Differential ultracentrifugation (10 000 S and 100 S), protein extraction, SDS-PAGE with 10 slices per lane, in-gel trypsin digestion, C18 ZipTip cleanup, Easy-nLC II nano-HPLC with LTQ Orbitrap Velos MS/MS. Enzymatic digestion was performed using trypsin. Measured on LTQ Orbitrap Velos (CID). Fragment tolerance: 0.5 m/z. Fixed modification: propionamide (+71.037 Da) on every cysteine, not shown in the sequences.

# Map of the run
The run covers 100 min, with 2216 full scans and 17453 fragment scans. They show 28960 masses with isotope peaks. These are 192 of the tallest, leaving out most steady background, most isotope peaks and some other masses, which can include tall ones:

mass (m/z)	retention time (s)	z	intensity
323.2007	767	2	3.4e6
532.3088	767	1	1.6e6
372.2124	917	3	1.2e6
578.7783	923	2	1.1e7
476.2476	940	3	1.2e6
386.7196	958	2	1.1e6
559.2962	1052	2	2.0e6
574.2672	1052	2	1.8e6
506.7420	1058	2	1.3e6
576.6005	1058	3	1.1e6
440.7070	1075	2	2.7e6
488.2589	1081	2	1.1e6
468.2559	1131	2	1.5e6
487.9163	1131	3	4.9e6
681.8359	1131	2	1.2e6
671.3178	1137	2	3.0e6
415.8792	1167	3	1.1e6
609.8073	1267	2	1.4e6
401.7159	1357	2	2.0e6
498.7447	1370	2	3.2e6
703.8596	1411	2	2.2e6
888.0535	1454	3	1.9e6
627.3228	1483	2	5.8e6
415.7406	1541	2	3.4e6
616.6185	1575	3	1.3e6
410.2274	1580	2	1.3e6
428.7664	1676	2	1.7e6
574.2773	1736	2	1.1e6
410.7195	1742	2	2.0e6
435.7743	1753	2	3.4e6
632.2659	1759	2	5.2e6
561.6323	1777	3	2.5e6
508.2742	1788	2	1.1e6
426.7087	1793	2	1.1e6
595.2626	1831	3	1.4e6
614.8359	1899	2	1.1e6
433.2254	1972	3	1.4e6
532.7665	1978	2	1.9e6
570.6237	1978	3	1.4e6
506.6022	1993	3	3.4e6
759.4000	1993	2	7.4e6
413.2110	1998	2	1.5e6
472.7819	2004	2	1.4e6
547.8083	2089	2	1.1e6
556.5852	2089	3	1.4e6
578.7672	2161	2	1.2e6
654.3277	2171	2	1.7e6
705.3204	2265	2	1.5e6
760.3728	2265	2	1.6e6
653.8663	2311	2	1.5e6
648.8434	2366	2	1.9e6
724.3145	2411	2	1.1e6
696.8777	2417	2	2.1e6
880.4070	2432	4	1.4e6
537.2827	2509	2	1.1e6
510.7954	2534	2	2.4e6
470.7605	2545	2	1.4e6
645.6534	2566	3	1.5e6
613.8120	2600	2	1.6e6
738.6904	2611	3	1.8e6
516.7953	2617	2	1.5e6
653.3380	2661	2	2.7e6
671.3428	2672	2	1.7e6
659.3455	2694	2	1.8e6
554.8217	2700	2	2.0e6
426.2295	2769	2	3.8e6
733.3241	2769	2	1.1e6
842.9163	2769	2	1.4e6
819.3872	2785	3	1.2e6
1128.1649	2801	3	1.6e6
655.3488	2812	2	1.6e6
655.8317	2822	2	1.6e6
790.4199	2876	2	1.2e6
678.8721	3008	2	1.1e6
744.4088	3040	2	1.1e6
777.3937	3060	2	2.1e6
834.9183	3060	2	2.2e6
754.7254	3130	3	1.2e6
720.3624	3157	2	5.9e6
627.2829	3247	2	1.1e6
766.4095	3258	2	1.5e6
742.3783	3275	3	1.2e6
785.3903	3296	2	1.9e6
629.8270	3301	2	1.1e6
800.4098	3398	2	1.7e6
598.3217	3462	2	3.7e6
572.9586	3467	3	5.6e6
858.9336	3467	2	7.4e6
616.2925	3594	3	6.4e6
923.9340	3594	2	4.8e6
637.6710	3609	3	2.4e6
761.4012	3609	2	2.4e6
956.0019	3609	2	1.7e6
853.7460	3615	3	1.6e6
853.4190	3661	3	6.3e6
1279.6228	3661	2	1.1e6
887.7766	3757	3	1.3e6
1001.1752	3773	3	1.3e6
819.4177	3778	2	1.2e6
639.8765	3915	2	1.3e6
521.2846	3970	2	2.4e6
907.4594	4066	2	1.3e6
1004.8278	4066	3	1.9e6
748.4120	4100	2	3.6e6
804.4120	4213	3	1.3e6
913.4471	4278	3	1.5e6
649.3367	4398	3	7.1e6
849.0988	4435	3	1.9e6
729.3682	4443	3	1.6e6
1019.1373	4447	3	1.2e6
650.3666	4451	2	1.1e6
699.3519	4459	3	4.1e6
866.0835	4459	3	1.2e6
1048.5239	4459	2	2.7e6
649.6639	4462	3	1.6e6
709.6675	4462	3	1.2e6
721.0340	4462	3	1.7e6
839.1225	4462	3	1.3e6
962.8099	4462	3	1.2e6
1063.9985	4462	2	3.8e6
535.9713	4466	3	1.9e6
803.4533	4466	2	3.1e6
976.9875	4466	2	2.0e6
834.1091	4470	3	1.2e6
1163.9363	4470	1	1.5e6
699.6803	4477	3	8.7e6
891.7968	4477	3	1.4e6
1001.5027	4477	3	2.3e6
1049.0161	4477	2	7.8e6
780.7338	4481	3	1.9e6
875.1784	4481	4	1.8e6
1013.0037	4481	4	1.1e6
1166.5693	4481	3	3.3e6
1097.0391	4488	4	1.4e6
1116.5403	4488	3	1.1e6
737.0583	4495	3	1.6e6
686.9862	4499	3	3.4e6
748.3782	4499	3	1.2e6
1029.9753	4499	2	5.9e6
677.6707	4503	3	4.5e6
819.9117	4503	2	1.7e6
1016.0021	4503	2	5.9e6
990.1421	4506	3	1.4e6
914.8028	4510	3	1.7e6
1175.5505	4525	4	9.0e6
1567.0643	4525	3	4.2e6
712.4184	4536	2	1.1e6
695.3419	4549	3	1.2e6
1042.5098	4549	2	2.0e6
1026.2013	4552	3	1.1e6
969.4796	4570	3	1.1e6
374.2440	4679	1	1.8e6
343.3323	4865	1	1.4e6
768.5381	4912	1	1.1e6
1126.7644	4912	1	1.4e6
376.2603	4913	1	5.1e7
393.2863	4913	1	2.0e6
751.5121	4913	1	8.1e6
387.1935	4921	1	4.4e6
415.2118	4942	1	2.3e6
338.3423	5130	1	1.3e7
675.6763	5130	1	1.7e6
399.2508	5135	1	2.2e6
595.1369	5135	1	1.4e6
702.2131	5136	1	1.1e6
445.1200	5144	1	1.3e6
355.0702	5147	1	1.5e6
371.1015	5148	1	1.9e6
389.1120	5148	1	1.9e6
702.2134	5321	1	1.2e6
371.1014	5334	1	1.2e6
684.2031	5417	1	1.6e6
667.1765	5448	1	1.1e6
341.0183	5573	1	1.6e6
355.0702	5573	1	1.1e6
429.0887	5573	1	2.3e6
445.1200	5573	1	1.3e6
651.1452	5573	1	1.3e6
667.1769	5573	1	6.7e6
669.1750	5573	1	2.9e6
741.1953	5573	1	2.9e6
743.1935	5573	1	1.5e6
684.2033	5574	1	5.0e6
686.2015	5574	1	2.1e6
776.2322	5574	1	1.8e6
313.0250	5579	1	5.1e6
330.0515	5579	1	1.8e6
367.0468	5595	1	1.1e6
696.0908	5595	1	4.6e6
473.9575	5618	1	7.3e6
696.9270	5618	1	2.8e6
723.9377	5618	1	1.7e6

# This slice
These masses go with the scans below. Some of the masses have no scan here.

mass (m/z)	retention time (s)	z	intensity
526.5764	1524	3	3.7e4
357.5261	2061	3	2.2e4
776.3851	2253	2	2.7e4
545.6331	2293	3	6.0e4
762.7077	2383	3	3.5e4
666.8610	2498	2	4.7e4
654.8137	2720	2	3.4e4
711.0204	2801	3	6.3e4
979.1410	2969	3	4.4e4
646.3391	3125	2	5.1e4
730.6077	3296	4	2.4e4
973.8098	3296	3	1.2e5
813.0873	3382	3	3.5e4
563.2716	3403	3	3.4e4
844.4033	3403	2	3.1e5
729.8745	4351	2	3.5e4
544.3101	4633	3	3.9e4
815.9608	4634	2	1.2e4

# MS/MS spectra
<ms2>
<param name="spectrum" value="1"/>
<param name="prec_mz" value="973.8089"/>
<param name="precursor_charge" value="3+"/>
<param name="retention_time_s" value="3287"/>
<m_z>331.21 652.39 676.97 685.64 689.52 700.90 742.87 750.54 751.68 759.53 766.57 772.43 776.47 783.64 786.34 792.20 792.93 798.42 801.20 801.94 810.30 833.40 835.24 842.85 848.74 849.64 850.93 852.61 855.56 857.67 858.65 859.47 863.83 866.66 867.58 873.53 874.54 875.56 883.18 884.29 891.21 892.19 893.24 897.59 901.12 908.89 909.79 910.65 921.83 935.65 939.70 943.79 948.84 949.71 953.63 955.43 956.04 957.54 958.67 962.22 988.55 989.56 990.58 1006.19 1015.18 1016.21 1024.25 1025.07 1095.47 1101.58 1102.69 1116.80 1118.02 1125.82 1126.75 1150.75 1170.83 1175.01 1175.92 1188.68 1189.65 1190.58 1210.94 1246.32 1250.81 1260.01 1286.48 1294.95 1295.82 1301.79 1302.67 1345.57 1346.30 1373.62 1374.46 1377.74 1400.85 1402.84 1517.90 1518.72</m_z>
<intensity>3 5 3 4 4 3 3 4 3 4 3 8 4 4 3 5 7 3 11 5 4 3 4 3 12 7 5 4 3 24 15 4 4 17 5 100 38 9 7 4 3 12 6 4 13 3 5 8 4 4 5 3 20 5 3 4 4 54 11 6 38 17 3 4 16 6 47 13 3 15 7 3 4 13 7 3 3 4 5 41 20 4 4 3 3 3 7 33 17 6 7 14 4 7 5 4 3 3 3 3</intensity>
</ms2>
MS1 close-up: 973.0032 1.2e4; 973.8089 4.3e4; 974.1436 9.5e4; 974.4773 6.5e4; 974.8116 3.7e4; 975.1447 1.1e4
ID: TETPAAVSYHMNNTTISLDPSSSIAGVR - secure, 99%
Assigned peaks:
* 331.21 = y3
* 689.52 = y7
* 776.47 = y8
* 873.53 = y9
* 988.55 = y10
* 1101.58 = y11
* 1188.68 = y12
* 1301.79 = y13
* 1402.84 = y14
* 1125.82 = y21²⁺
* 1246.32 = y24²⁺
* 1294.95 = y25²⁺
* 1345.57 = y26²⁺
* 1302.67 = b12
* 1024.25 = b19²⁺
* 901.12 = b17-H2O²⁺
* 957.54 = b18-H2O²⁺
* 1015.18 = b19-H2O²⁺
* 866.66 = y17²⁺ or b16²⁺
* 874.54 = y9 M+1
* 989.56 = y10 M+1
* 1102.69 = y11 M+1
* 1189.65 = y12 M+1

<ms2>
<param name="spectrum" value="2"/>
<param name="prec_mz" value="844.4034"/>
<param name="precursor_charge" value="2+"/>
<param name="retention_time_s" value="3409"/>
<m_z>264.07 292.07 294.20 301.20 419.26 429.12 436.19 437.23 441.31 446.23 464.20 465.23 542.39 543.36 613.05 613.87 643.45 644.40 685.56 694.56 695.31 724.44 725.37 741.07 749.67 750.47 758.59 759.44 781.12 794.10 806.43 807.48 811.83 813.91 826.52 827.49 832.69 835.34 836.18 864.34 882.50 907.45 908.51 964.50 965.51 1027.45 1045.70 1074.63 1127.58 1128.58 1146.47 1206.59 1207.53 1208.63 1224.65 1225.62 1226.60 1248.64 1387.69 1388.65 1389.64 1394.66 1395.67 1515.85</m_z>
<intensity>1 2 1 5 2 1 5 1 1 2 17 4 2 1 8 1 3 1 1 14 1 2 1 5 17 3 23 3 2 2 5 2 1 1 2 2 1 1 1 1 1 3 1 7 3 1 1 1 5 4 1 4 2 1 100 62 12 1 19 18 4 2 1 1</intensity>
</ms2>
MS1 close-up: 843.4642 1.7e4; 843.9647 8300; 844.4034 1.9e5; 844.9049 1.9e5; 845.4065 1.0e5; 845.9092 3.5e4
ID: TAQYPYGTYTTFFK - secure, 99%
Assigned peaks:
* 294.20 = y2
* 441.31 = y3
* 643.45 = y5
* 806.43 = y6
* 907.45 = y7
* 964.50 = y8
* 1127.58 = y9
* 1224.65 = y10
* 613.05 = y10²⁺
* 1387.69 = y11
* 694.56 = y11²⁺
* 758.59 = y12²⁺
* 301.20 = b3
* 464.20 = b4
* 724.44 = b6
* 1394.66 = b12
* 1206.59 = y10-H2O
* 749.67 = y12-H2O²⁺
* 436.19 = a4
* 465.23 = b4 M+1
* 725.37 = b6 M+1
* 807.48 = y6 M+1
* 908.51 = y7 M+1
* 965.51 = y8 M+1
* 1225.62 = y10 M+1
* 1388.65 = y11 M+1
* 1395.67 = b12 M+1

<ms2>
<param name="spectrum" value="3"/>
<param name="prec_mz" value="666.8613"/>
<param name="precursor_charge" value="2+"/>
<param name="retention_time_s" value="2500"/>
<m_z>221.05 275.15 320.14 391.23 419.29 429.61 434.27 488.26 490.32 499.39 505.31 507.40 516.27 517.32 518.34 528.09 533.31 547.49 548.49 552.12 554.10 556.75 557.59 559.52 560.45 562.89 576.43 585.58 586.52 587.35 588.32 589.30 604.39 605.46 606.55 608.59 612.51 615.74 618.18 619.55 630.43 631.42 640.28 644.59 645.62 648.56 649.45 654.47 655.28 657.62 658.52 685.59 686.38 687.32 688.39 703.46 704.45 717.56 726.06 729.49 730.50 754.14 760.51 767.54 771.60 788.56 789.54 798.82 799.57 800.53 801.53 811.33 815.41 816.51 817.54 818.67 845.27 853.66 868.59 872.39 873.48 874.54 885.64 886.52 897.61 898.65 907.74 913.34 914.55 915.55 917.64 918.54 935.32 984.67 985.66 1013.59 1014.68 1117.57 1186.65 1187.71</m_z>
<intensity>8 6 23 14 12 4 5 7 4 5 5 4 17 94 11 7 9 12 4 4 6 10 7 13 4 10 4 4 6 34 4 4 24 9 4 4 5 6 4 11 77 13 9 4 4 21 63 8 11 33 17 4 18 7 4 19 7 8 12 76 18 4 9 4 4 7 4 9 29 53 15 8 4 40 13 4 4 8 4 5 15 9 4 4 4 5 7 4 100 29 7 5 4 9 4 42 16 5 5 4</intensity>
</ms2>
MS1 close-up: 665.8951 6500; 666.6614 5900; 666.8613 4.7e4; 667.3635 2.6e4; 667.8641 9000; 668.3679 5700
ID: YGVVNAVLPSGEK - secure, 99%
Assigned peaks:
* 517.32 = y5
* 630.43 = y6
* 729.49 = y7
* 800.53 = y8
* 914.55 = y9
* 1013.59 = y10
* 221.05 = b2
* 320.14 = b3
* 419.29 = b4
* 533.31 = b5
* 604.39 = b6
* 703.46 = b7
* 816.51 = b8
* 1186.65 = b12
* 499.39 = y5-H2O
* 897.61 = y9-NH3
* 516.27 = b5-NH3
* 587.35 = b6-NH3
* 686.38 = b7-NH3
* 799.57 = b8-NH3
* 391.23 = a4
* 505.31 = a5
* 788.56 = a8
* 657.62 = parent-H2O²⁺
* 518.34 = y5 M+1
* 588.32 = b6-NH3 M+1
* 605.46 = b6 M+1
* 631.42 = y6 M+1
* 687.32 = b7-NH3 M+1
* 704.45 = b7 M+1
* 730.50 = y7 M+1
* 801.53 = y8 M+1
* 817.54 = b8 M+1
* 915.55 = y9 M+1
* 1014.68 = y10 M+1
* 1187.71 = b12 M+1

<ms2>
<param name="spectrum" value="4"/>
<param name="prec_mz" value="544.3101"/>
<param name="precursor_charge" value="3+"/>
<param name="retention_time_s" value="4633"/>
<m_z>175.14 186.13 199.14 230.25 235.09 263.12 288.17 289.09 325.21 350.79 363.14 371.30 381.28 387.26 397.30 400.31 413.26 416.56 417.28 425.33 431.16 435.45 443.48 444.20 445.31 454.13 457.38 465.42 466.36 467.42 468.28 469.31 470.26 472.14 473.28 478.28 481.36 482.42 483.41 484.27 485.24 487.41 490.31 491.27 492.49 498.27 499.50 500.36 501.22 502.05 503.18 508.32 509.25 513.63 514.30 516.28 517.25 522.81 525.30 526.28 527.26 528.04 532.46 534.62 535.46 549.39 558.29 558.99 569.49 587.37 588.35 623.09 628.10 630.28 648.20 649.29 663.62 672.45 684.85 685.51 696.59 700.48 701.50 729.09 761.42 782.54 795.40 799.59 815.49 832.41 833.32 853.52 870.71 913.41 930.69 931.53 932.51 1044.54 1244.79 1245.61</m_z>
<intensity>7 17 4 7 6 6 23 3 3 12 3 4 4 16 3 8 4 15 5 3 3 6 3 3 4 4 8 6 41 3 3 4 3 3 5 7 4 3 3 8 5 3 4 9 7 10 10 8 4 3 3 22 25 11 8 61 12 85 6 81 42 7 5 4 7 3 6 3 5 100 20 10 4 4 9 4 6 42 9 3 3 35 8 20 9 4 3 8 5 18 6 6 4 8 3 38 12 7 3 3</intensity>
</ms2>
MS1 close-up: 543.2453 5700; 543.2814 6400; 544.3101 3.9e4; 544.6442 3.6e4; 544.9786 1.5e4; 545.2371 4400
ID: DFNTAVLAVLAEVIR - secure, 99%
Assigned peaks:
* 175.14 = y1
* 288.17 = y2
* 387.26 = y3
* 516.28 = y4
* 587.37 = y5
* 700.48 = y6
* 350.79 = y6²⁺
* 799.59 = y7
* 400.31 = y7²⁺
* 684.85 = y13²⁺
* 263.12 = b2
* 478.28 = b4
* 648.20 = b6
* 761.42 = b7
* 832.41 = b8
* 416.56 = b8²⁺
* 931.53 = b9
* 466.36 = b9²⁺
* 1044.54 = b10
* 522.81 = b10²⁺
* 558.29 = b11²⁺
* 1244.79 = b12
* 623.09 = b12²⁺
* 672.45 = b13²⁺
* 729.09 = b14²⁺
* 498.27 = y4-H2O
* 630.28 = b6-H2O
* 235.09 = a2
* 517.25 = y4 M+1
* 588.35 = y5 M+1
* 649.29 = b6 M+1
* 701.50 = y6 M+1
* 833.32 = b8 M+1
* 932.51 = b9 M+1
* 1245.61 = b12 M+1

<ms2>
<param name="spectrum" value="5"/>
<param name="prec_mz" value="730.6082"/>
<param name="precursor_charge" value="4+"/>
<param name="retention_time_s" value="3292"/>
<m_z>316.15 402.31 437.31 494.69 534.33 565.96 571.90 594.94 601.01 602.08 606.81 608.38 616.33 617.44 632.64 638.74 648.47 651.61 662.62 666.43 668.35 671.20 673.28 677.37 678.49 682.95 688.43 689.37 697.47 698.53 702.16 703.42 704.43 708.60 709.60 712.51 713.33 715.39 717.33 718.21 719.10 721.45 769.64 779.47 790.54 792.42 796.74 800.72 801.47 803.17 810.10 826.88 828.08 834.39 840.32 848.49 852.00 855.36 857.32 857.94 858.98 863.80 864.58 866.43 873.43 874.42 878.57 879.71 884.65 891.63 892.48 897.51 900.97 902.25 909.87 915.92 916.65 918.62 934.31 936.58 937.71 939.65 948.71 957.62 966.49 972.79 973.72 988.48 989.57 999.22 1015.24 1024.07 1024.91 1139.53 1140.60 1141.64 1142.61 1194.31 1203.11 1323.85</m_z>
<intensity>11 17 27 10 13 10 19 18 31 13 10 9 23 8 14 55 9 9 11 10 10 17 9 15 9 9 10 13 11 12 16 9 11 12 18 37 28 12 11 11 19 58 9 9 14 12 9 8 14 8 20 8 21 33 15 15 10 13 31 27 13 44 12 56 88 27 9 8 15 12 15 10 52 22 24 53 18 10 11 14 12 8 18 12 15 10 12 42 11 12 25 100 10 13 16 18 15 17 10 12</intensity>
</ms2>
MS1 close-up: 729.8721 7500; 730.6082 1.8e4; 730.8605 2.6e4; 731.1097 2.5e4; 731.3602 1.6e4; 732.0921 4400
The same neutral mass as scan 1, at another charge and at about the same time. The peaks in common include that scan's b19²⁺, y7, y9 and y10.
ID: TETPAAVSYHMNNTTISLDPSSSIAGVR - secure, 99%
Assigned peaks:
* 402.31 = y4
* 689.37 = y7
* 873.43 = y9
* 988.48 = y10
* 702.16 = y14²⁺
* 863.80 = y25³⁺
* 909.87 = b17²⁺
* 966.49 = b18²⁺
* 1024.07 = b19²⁺
* 1203.11 = b23²⁺
* 1323.85 = b26²⁺
* 900.97 = b17-H2O²⁺
* 594.94 = b11²⁺ or y12²⁺
* 866.43 = y17²⁺ or b16²⁺
* 874.42 = y9 M+1
* 989.57 = y10 M+1

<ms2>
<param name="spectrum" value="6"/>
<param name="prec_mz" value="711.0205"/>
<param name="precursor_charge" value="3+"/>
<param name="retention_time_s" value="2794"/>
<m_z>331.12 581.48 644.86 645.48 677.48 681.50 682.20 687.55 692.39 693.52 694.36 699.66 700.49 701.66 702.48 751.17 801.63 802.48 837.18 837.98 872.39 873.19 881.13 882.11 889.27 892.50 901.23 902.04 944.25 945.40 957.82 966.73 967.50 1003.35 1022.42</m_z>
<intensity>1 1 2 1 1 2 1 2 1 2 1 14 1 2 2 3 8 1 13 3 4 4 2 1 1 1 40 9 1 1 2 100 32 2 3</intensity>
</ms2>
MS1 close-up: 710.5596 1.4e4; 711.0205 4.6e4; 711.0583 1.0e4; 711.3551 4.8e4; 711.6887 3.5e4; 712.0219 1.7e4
ID: AQMGAATFTIYESDGATLRK - probable, 90%
Assigned peaks:
* 751.17 = y13²⁺
* 801.63 = y14²⁺
* 837.18 = y15²⁺
* 872.39 = y16²⁺
* 901.23 = y17²⁺
* 966.73 = y18²⁺
* 644.86 = y18³⁺
* 687.55 = y19³⁺

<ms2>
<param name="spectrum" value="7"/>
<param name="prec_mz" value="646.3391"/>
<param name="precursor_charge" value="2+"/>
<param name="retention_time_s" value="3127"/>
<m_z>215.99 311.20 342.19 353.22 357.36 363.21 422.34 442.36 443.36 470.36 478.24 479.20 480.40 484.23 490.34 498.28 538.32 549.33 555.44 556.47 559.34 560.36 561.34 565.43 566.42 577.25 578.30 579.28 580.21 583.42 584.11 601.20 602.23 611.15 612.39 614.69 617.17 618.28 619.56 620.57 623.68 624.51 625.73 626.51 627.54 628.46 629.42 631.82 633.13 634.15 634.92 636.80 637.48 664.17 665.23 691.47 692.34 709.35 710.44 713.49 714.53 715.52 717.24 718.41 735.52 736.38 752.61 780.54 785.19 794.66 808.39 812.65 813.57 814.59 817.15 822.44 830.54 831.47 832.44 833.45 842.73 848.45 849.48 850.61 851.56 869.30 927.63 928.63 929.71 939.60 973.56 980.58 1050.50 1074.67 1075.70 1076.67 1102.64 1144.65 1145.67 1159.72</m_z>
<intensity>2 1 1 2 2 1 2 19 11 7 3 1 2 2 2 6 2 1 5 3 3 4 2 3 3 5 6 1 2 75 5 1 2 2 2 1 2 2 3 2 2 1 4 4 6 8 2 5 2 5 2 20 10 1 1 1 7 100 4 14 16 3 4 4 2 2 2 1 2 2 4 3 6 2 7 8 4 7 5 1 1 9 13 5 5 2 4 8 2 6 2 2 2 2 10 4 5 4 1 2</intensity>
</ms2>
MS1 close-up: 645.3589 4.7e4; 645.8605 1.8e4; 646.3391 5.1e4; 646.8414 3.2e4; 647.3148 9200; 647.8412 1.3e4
ID: LKDLLPQMYGN - secure, 99%
Assigned peaks:
* 484.23 = y4
* 709.35 = y6
* 822.44 = y7
* 1050.50 = y9
* 470.36 = b4
* 583.42 = b5
* 939.60 = b8
* 1102.64 = b9
* 1159.72 = b10
* 692.34 = y6-NH3
* 565.43 = b5-H2O
* 442.36 = a4
* 555.44 = a5
* 1074.67 = a9
* 637.48 = parent-H2O²⁺
* 710.44 = y6 M+1

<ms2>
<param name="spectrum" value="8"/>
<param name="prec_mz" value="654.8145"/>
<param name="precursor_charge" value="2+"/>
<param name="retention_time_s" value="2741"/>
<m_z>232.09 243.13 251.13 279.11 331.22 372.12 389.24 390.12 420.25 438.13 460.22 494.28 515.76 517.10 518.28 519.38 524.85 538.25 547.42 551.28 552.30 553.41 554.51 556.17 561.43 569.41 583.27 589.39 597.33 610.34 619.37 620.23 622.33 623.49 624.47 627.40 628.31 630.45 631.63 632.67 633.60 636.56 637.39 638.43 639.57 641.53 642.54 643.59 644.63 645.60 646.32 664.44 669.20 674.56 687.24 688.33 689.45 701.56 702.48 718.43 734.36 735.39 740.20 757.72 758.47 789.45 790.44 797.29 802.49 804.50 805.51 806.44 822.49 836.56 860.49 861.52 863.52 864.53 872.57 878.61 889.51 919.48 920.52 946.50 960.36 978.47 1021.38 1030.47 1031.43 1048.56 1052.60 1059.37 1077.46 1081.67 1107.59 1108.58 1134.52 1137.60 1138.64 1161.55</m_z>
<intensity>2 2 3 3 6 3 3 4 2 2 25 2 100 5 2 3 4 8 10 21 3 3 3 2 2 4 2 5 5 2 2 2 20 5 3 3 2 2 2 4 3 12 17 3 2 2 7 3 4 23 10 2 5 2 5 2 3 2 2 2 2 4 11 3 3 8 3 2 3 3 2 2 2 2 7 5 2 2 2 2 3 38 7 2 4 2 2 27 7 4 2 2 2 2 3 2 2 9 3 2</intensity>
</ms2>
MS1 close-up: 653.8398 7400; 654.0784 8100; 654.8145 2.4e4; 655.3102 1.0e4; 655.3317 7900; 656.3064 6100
ID: EMEPSLAGYVGR - secure, 99%
Assigned peaks:
* 232.09 = y2
* 331.22 = y3
* 494.28 = y4
* 551.28 = y5
* 622.33 = y6
* 735.39 = y7
* 919.48 = y9
* 460.22 = y9²⁺
* 1048.56 = y10
* 390.12 = b3
* 687.24 = b6
* 758.47 = b7
* 1077.46 = b10
* 1134.52 = b11
* 804.50 = y8-H2O
* 1030.47 = y10-H2O
* 515.76 = y10-H2O²⁺
* 1161.55 = y11-H2O
* 243.13 = b2-H2O
* 372.12 = b3-H2O
* 556.17 = b5-H2O
* 669.20 = b6-H2O
* 740.20 = b7-H2O
* 960.36 = b9-H2O
* 645.60 = parent-H2O²⁺
* 552.30 = y5 M+1
* 623.49 = y6 M+1
* 688.33 = b6 M+1
* 920.52 = y9 M+1

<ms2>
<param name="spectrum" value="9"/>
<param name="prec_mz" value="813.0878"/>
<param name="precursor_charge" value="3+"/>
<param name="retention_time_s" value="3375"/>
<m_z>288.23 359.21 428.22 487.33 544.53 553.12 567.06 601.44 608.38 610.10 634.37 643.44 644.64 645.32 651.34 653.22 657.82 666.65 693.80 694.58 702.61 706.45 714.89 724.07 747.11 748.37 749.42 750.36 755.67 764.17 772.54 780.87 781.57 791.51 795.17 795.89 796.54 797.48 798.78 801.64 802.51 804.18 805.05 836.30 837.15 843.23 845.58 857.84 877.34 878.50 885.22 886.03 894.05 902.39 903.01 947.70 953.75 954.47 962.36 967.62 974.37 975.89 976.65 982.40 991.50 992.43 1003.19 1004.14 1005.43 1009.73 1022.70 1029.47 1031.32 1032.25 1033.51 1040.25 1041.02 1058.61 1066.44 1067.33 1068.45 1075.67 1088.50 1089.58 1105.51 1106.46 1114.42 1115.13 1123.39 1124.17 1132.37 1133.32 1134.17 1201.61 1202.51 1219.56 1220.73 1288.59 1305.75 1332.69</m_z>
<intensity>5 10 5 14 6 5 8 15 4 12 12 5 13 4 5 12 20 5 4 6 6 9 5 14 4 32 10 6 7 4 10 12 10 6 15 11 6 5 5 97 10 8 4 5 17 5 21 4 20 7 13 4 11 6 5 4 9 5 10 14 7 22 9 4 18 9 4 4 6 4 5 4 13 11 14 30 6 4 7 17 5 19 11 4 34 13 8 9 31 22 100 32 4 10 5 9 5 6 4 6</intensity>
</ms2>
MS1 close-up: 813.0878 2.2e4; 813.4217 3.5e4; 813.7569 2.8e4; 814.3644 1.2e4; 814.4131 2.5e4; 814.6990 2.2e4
ID: ATIEVHPDVAVSLNNENFQALR - secure, 99%
Assigned peaks:
* 288.23 = y2
* 359.21 = y3
* 487.33 = y4
* 634.37 = y5
* 877.34 = y7
* 991.50 = y8
* 1105.51 = y9
* 1305.75 = y11
* 653.22 = y11²⁺
* 651.34 = b6
* 1033.51 = b10
* 567.06 = b11²⁺
* 1219.56 = b12
* 1332.69 = b13
* 724.07 = b14²⁺
* 780.87 = b15²⁺
* 902.39 = b17²⁺
* 975.89 = b18²⁺
* 1040.25 = b19²⁺
* 1075.67 = b20²⁺
* 1132.37 = b21²⁺
* 1088.50 = y9-NH3
* 1288.59 = y11-NH3
* 601.44 = b12-H2O²⁺
* 657.82 = b13-H2O²⁺
* 610.10 = b12²⁺ or y10²⁺
* 748.37 = y6 or b7
* 845.58 = y15²⁺ or b16²⁺
* 962.36 = y17²⁺ or b9
* 1201.61 = y10-NH3 or b12-H2O
* 878.50 = y7 M+1
* 992.43 = y8 M+1
* 1089.58 = y9-NH3 M+1
* 1106.46 = y9 M+1
* 1220.73 = b12 M+1

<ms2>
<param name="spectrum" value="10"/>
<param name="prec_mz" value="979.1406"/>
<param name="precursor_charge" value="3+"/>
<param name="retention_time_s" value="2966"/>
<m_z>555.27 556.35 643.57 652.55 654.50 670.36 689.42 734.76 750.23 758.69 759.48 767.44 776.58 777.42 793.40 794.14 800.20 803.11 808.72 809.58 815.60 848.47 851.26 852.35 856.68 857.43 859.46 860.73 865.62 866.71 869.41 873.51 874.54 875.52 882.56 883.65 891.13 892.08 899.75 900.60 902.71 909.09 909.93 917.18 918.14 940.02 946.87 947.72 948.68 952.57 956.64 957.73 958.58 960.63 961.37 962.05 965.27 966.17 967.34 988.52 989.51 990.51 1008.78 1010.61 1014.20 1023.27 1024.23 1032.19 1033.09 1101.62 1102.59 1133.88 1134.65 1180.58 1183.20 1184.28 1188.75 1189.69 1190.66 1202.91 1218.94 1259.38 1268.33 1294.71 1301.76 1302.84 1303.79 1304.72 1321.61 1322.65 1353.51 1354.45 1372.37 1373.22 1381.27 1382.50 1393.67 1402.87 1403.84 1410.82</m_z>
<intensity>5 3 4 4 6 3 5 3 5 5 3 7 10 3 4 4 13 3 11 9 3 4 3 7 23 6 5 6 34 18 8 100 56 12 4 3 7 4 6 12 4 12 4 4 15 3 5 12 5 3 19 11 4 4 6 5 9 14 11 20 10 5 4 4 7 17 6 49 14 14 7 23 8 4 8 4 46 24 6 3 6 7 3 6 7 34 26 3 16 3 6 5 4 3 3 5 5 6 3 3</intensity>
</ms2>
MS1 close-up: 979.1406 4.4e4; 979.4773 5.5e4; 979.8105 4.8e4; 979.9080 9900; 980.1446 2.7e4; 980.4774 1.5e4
Against scan 1, this peptide measures about 16.00 Da heavier. Recurring here: that scan's y7, y8, y9, y10, y11, y12, y13 and y14. Shifted by that mass, divided by the ion's charge: that scan's b19²⁺ to 1032.19, y21²⁺ to 1133.88, y25²⁺ to 1302.84.
ID: TETPAAVSYHM(ox)NNTTISLDPSSSIAGVR - secure, 99%
Assigned peaks:
* 689.42 = y7
* 776.58 = y8
* 873.51 = y9
* 988.52 = y10
* 1101.62 = y11
* 1188.75 = y12
* 1301.76 = y13
* 1402.87 = y14
* 1133.88 = y21²⁺
* 1302.84 = y25²⁺
* 670.36 = b7
* 918.14 = b17²⁺
* 1032.19 = b19²⁺
* 865.62 = b16-H2O²⁺
* 909.09 = b17-H2O²⁺
* 1023.27 = b19-H2O²⁺
* 777.42 = y8 M+1
* 989.51 = y10 M+1
* 1102.59 = y11 M+1
* 1189.69 = y12 M+1
* 1403.84 = y14 M+1

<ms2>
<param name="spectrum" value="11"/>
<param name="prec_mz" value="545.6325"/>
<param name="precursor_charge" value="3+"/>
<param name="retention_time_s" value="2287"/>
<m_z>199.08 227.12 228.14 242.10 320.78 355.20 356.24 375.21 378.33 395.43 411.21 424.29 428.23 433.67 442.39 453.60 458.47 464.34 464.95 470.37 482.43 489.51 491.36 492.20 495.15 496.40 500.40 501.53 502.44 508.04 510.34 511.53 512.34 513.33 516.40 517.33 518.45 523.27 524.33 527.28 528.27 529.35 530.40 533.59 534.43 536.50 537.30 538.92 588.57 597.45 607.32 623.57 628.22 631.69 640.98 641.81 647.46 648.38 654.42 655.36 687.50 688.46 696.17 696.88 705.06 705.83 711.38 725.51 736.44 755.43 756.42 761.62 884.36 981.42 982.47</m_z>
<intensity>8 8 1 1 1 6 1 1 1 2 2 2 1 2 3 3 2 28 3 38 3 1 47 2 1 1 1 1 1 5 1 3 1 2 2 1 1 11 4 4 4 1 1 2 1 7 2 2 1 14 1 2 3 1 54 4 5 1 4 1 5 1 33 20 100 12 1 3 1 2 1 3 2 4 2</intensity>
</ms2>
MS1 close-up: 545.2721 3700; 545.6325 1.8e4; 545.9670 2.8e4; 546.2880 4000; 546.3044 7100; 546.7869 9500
ID: LIQSVLPEDQHSLR - secure, 99%
Assigned peaks:
* 755.43 = y6
* 981.42 = y8
* 491.36 = y8²⁺
* 597.45 = y10²⁺
* 640.98 = y11²⁺
* 705.06 = y12²⁺
* 470.37 = y12³⁺
* 761.62 = y13²⁺
* 227.12 = b2
* 355.20 = b3
* 654.42 = b6
* 464.34 = y12-H2O³⁺
* 424.29 = b4-H2O
* 523.27 = b5-H2O
* 199.08 = a2
* 696.17 = y12-H2O²⁺ or y12-NH3²⁺
* 356.24 = b3 M+1
* 655.36 = b6 M+1
* 756.42 = y6 M+1
* 982.47 = y8 M+1

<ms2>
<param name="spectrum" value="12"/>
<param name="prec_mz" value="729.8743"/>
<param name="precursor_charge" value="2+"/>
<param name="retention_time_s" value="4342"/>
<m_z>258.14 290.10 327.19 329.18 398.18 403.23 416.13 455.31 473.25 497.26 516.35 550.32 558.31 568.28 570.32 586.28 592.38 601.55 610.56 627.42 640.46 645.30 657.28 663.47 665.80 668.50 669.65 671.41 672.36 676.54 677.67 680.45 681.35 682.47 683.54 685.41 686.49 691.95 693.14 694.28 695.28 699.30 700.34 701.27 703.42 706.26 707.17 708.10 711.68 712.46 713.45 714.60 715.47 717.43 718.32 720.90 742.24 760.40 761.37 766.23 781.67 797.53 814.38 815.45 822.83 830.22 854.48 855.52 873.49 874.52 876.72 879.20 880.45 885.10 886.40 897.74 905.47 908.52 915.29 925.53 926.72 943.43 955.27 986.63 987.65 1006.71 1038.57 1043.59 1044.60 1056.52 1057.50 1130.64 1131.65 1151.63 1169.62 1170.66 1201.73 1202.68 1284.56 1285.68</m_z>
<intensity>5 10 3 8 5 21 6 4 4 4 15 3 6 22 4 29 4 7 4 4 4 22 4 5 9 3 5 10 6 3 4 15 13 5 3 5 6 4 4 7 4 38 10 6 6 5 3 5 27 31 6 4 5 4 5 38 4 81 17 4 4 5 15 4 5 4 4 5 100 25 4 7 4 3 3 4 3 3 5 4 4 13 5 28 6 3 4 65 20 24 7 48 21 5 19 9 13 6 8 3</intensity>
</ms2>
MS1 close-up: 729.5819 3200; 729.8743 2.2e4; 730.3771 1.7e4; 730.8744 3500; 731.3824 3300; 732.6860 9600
ID: AGEASGLLDEILDR - secure, 99%
Assigned peaks:
* 290.10 = y2
* 403.23 = y3
* 516.35 = y4
* 645.30 = y5
* 760.40 = y6
* 873.49 = y7
* 986.63 = y8
* 1043.59 = y9
* 1130.64 = y10
* 1201.73 = y11
* 665.80 = y12²⁺
* 258.14 = b3
* 329.18 = b4
* 416.13 = b5
* 473.25 = b6
* 586.28 = b7
* 699.30 = b8
* 814.38 = b9
* 943.43 = b10
* 1056.52 = b11
* 1169.62 = b12
* 1284.56 = b13
* 627.42 = y5-H2O
* 855.52 = y7-H2O
* 398.18 = b5-H2O
* 568.28 = b7-H2O
* 925.53 = b10-H2O
* 1038.57 = b11-H2O
* 1151.63 = b12-H2O
* 558.31 = a7
* 671.41 = a8
* 720.90 = parent-H2O²⁺
* 700.34 = b8 M+1
* 761.37 = y6 M+1
* 815.45 = b9 M+1
* 874.52 = y7 M+1
* 987.65 = y8 M+1
* 1044.60 = y9 M+1
* 1057.50 = b11 M+1
* 1131.65 = y10 M+1
* 1170.66 = b12 M+1
* 1202.68 = y11 M+1
* 1285.68 = b13 M+1

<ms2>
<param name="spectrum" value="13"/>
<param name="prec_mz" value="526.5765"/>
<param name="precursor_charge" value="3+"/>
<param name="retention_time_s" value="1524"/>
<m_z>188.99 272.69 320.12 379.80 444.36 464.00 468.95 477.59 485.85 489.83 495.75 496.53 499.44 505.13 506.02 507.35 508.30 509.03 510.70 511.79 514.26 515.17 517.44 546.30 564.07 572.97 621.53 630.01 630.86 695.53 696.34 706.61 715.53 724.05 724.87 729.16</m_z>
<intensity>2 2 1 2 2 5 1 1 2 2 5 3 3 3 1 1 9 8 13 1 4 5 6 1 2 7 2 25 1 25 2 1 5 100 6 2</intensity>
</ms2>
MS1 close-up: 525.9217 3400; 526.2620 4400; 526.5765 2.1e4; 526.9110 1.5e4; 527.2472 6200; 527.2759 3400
ID: MGMNEQEVDNVRR - secure, 99%
Assigned peaks:
* 379.80 = y6²⁺
* 444.36 = y7²⁺
* 508.30 = y8²⁺
* 572.97 = y9²⁺
* 630.01 = y10²⁺
* 695.53 = y11²⁺
* 724.05 = y12²⁺

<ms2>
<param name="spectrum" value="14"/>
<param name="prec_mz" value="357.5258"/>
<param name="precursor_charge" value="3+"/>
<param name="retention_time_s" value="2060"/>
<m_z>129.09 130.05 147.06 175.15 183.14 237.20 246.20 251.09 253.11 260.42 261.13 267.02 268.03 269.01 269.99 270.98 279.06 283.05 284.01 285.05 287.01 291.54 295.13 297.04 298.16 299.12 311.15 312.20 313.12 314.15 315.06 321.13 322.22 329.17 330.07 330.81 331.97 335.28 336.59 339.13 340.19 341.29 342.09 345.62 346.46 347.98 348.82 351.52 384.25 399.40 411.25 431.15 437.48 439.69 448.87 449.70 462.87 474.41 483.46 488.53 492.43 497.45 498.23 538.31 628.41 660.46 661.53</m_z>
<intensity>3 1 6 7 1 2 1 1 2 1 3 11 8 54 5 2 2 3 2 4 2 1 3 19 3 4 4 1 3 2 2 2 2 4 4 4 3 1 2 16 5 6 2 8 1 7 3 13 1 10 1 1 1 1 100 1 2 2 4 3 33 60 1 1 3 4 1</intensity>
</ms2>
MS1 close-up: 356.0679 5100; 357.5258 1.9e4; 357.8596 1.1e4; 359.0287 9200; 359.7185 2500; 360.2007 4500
ID: SSVHWDLVK - secure, 99%
Assigned peaks:
* 660.46 = y5
* 330.81 = y5²⁺
* 399.40 = y6²⁺
* 448.87 = y7²⁺
* 492.43 = y8²⁺
* 175.15 = b2
* 341.29 = y3-H2O
* 351.52 = parent-H2O³⁺
* 661.53 = y5 M+1

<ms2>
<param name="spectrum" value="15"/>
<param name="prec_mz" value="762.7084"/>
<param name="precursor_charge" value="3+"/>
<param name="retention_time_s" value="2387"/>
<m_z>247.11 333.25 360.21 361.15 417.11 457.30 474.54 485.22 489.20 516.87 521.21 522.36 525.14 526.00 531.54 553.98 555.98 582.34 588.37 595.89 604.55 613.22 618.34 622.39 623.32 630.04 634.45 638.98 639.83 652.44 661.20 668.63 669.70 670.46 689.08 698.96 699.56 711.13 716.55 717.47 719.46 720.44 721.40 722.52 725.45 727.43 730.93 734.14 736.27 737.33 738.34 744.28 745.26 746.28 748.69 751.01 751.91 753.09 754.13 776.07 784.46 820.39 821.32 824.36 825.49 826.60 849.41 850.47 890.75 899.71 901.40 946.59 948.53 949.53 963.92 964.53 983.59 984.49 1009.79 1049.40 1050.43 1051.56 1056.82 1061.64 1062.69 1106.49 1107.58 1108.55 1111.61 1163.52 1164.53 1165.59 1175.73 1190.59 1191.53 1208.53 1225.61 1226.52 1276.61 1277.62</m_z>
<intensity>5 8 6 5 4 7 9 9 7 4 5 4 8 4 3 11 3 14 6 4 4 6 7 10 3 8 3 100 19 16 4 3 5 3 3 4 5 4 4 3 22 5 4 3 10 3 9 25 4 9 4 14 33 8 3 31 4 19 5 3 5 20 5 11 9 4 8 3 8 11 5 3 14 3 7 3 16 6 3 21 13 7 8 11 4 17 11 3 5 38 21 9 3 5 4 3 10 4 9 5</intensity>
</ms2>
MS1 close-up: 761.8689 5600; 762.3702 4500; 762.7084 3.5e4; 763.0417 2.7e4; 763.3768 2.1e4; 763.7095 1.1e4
ID: IHENNLQVINQYTTEEGQR - secure, 99%
Assigned peaks:
* 360.21 = y3
* 489.20 = y4
* 618.34 = y5
* 820.39 = y7
* 983.59 = y8
* 1111.61 = y9
* 1225.61 = y10
* 849.41 = b7
* 948.53 = b8
* 1061.64 = b9
* 1175.73 = b10
* 588.37 = b10²⁺
* 652.44 = b11²⁺
* 734.14 = b12²⁺
* 784.46 = b13²⁺
* 899.71 = b15²⁺
* 1056.82 = b18²⁺
* 719.46 = y6 or y12²⁺
* 821.32 = y7 M+1
* 850.47 = b7 M+1
* 949.53 = b8 M+1
* 984.49 = y8 M+1
* 1062.69 = b9 M+1
* 1226.52 = y10 M+1

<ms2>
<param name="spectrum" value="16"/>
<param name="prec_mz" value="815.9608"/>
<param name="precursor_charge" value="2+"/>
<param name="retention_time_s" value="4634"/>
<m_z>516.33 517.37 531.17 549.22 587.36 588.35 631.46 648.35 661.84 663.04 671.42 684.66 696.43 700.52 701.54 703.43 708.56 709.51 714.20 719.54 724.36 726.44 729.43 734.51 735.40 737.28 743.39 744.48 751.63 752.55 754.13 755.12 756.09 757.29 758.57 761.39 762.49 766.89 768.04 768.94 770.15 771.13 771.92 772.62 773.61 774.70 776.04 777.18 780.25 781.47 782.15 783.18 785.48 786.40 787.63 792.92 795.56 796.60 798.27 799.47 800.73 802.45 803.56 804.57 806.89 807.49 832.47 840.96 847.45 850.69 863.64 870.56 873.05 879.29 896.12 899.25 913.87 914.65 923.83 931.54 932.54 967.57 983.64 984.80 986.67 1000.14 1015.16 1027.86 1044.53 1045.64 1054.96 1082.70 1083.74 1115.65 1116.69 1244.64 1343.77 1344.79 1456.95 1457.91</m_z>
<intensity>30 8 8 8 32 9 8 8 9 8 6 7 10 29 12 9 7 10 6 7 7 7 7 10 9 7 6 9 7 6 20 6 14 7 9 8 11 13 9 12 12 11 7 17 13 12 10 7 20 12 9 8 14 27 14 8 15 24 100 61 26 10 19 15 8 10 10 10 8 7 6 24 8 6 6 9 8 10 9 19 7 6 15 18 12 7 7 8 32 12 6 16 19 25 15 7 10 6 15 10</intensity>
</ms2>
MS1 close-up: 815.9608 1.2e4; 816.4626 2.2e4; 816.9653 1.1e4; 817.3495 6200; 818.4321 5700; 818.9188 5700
Same neutral mass as scan 4, in a different charge state and at about the same time. The peaks in common include that scan's b8, b9, b10, b12, y4, y5, y6 and y7.
ID: DFNTAVLAVLAEVIR - secure, 99%
Assigned peaks:
* 516.33 = y4
* 587.36 = y5
* 700.52 = y6
* 799.47 = y7
* 870.56 = y8
* 983.64 = y9
* 1082.70 = y10
* 758.57 = y14²⁺
* 549.22 = b5
* 648.35 = b6
* 761.39 = b7
* 832.47 = b8
* 931.54 = b9
* 1044.53 = b10
* 1115.65 = b11
* 1244.64 = b12
* 1343.77 = b13
* 1456.95 = b14
* 531.17 = b5-H2O
* 743.39 = b7-H2O
* 806.89 = parent-H2O²⁺
* 517.37 = y4 M+1
* 588.35 = y5 M+1
* 701.54 = y6 M+1
* 932.54 = b9 M+1
* 1045.64 = b10 M+1
* 1116.69 = b11 M+1
* 1344.79 = b13 M+1
* 1457.91 = b14 M+1

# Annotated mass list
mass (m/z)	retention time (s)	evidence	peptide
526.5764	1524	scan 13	MGMNEQEVDNVRR
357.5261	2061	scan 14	SSVHWDLVK
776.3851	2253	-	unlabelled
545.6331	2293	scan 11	LIQSVLPEDQHSLR
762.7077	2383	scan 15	IHENNLQVINQYTTEEGQR
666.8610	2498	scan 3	YGVVNAVLPSGEK
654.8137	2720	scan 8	EMEPSLAGYVGR
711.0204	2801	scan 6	AQMGAATFTIYESDGATLRK
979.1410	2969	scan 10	TETPAAVSYHM(ox)NNTTISLDPSSSIAGVR
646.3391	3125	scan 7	LKDLLPQMYGN
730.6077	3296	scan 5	TETPAAVSYHMNNTTISLDPSSSIAGVR
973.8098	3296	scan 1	TETPAAVSYHMNNTTISLDPSSSIAGVR
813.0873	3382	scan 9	ATIEVHPDVAVSLNNENFQALR
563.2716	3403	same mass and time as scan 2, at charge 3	TAQYPYGTYTTFFK
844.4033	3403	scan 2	TAQYPYGTYTTFFK
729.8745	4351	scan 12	AGEASGLLDEILDR
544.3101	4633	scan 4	DFNTAVLAVLAEVIR
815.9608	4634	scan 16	DFNTAVLAVLAEVIR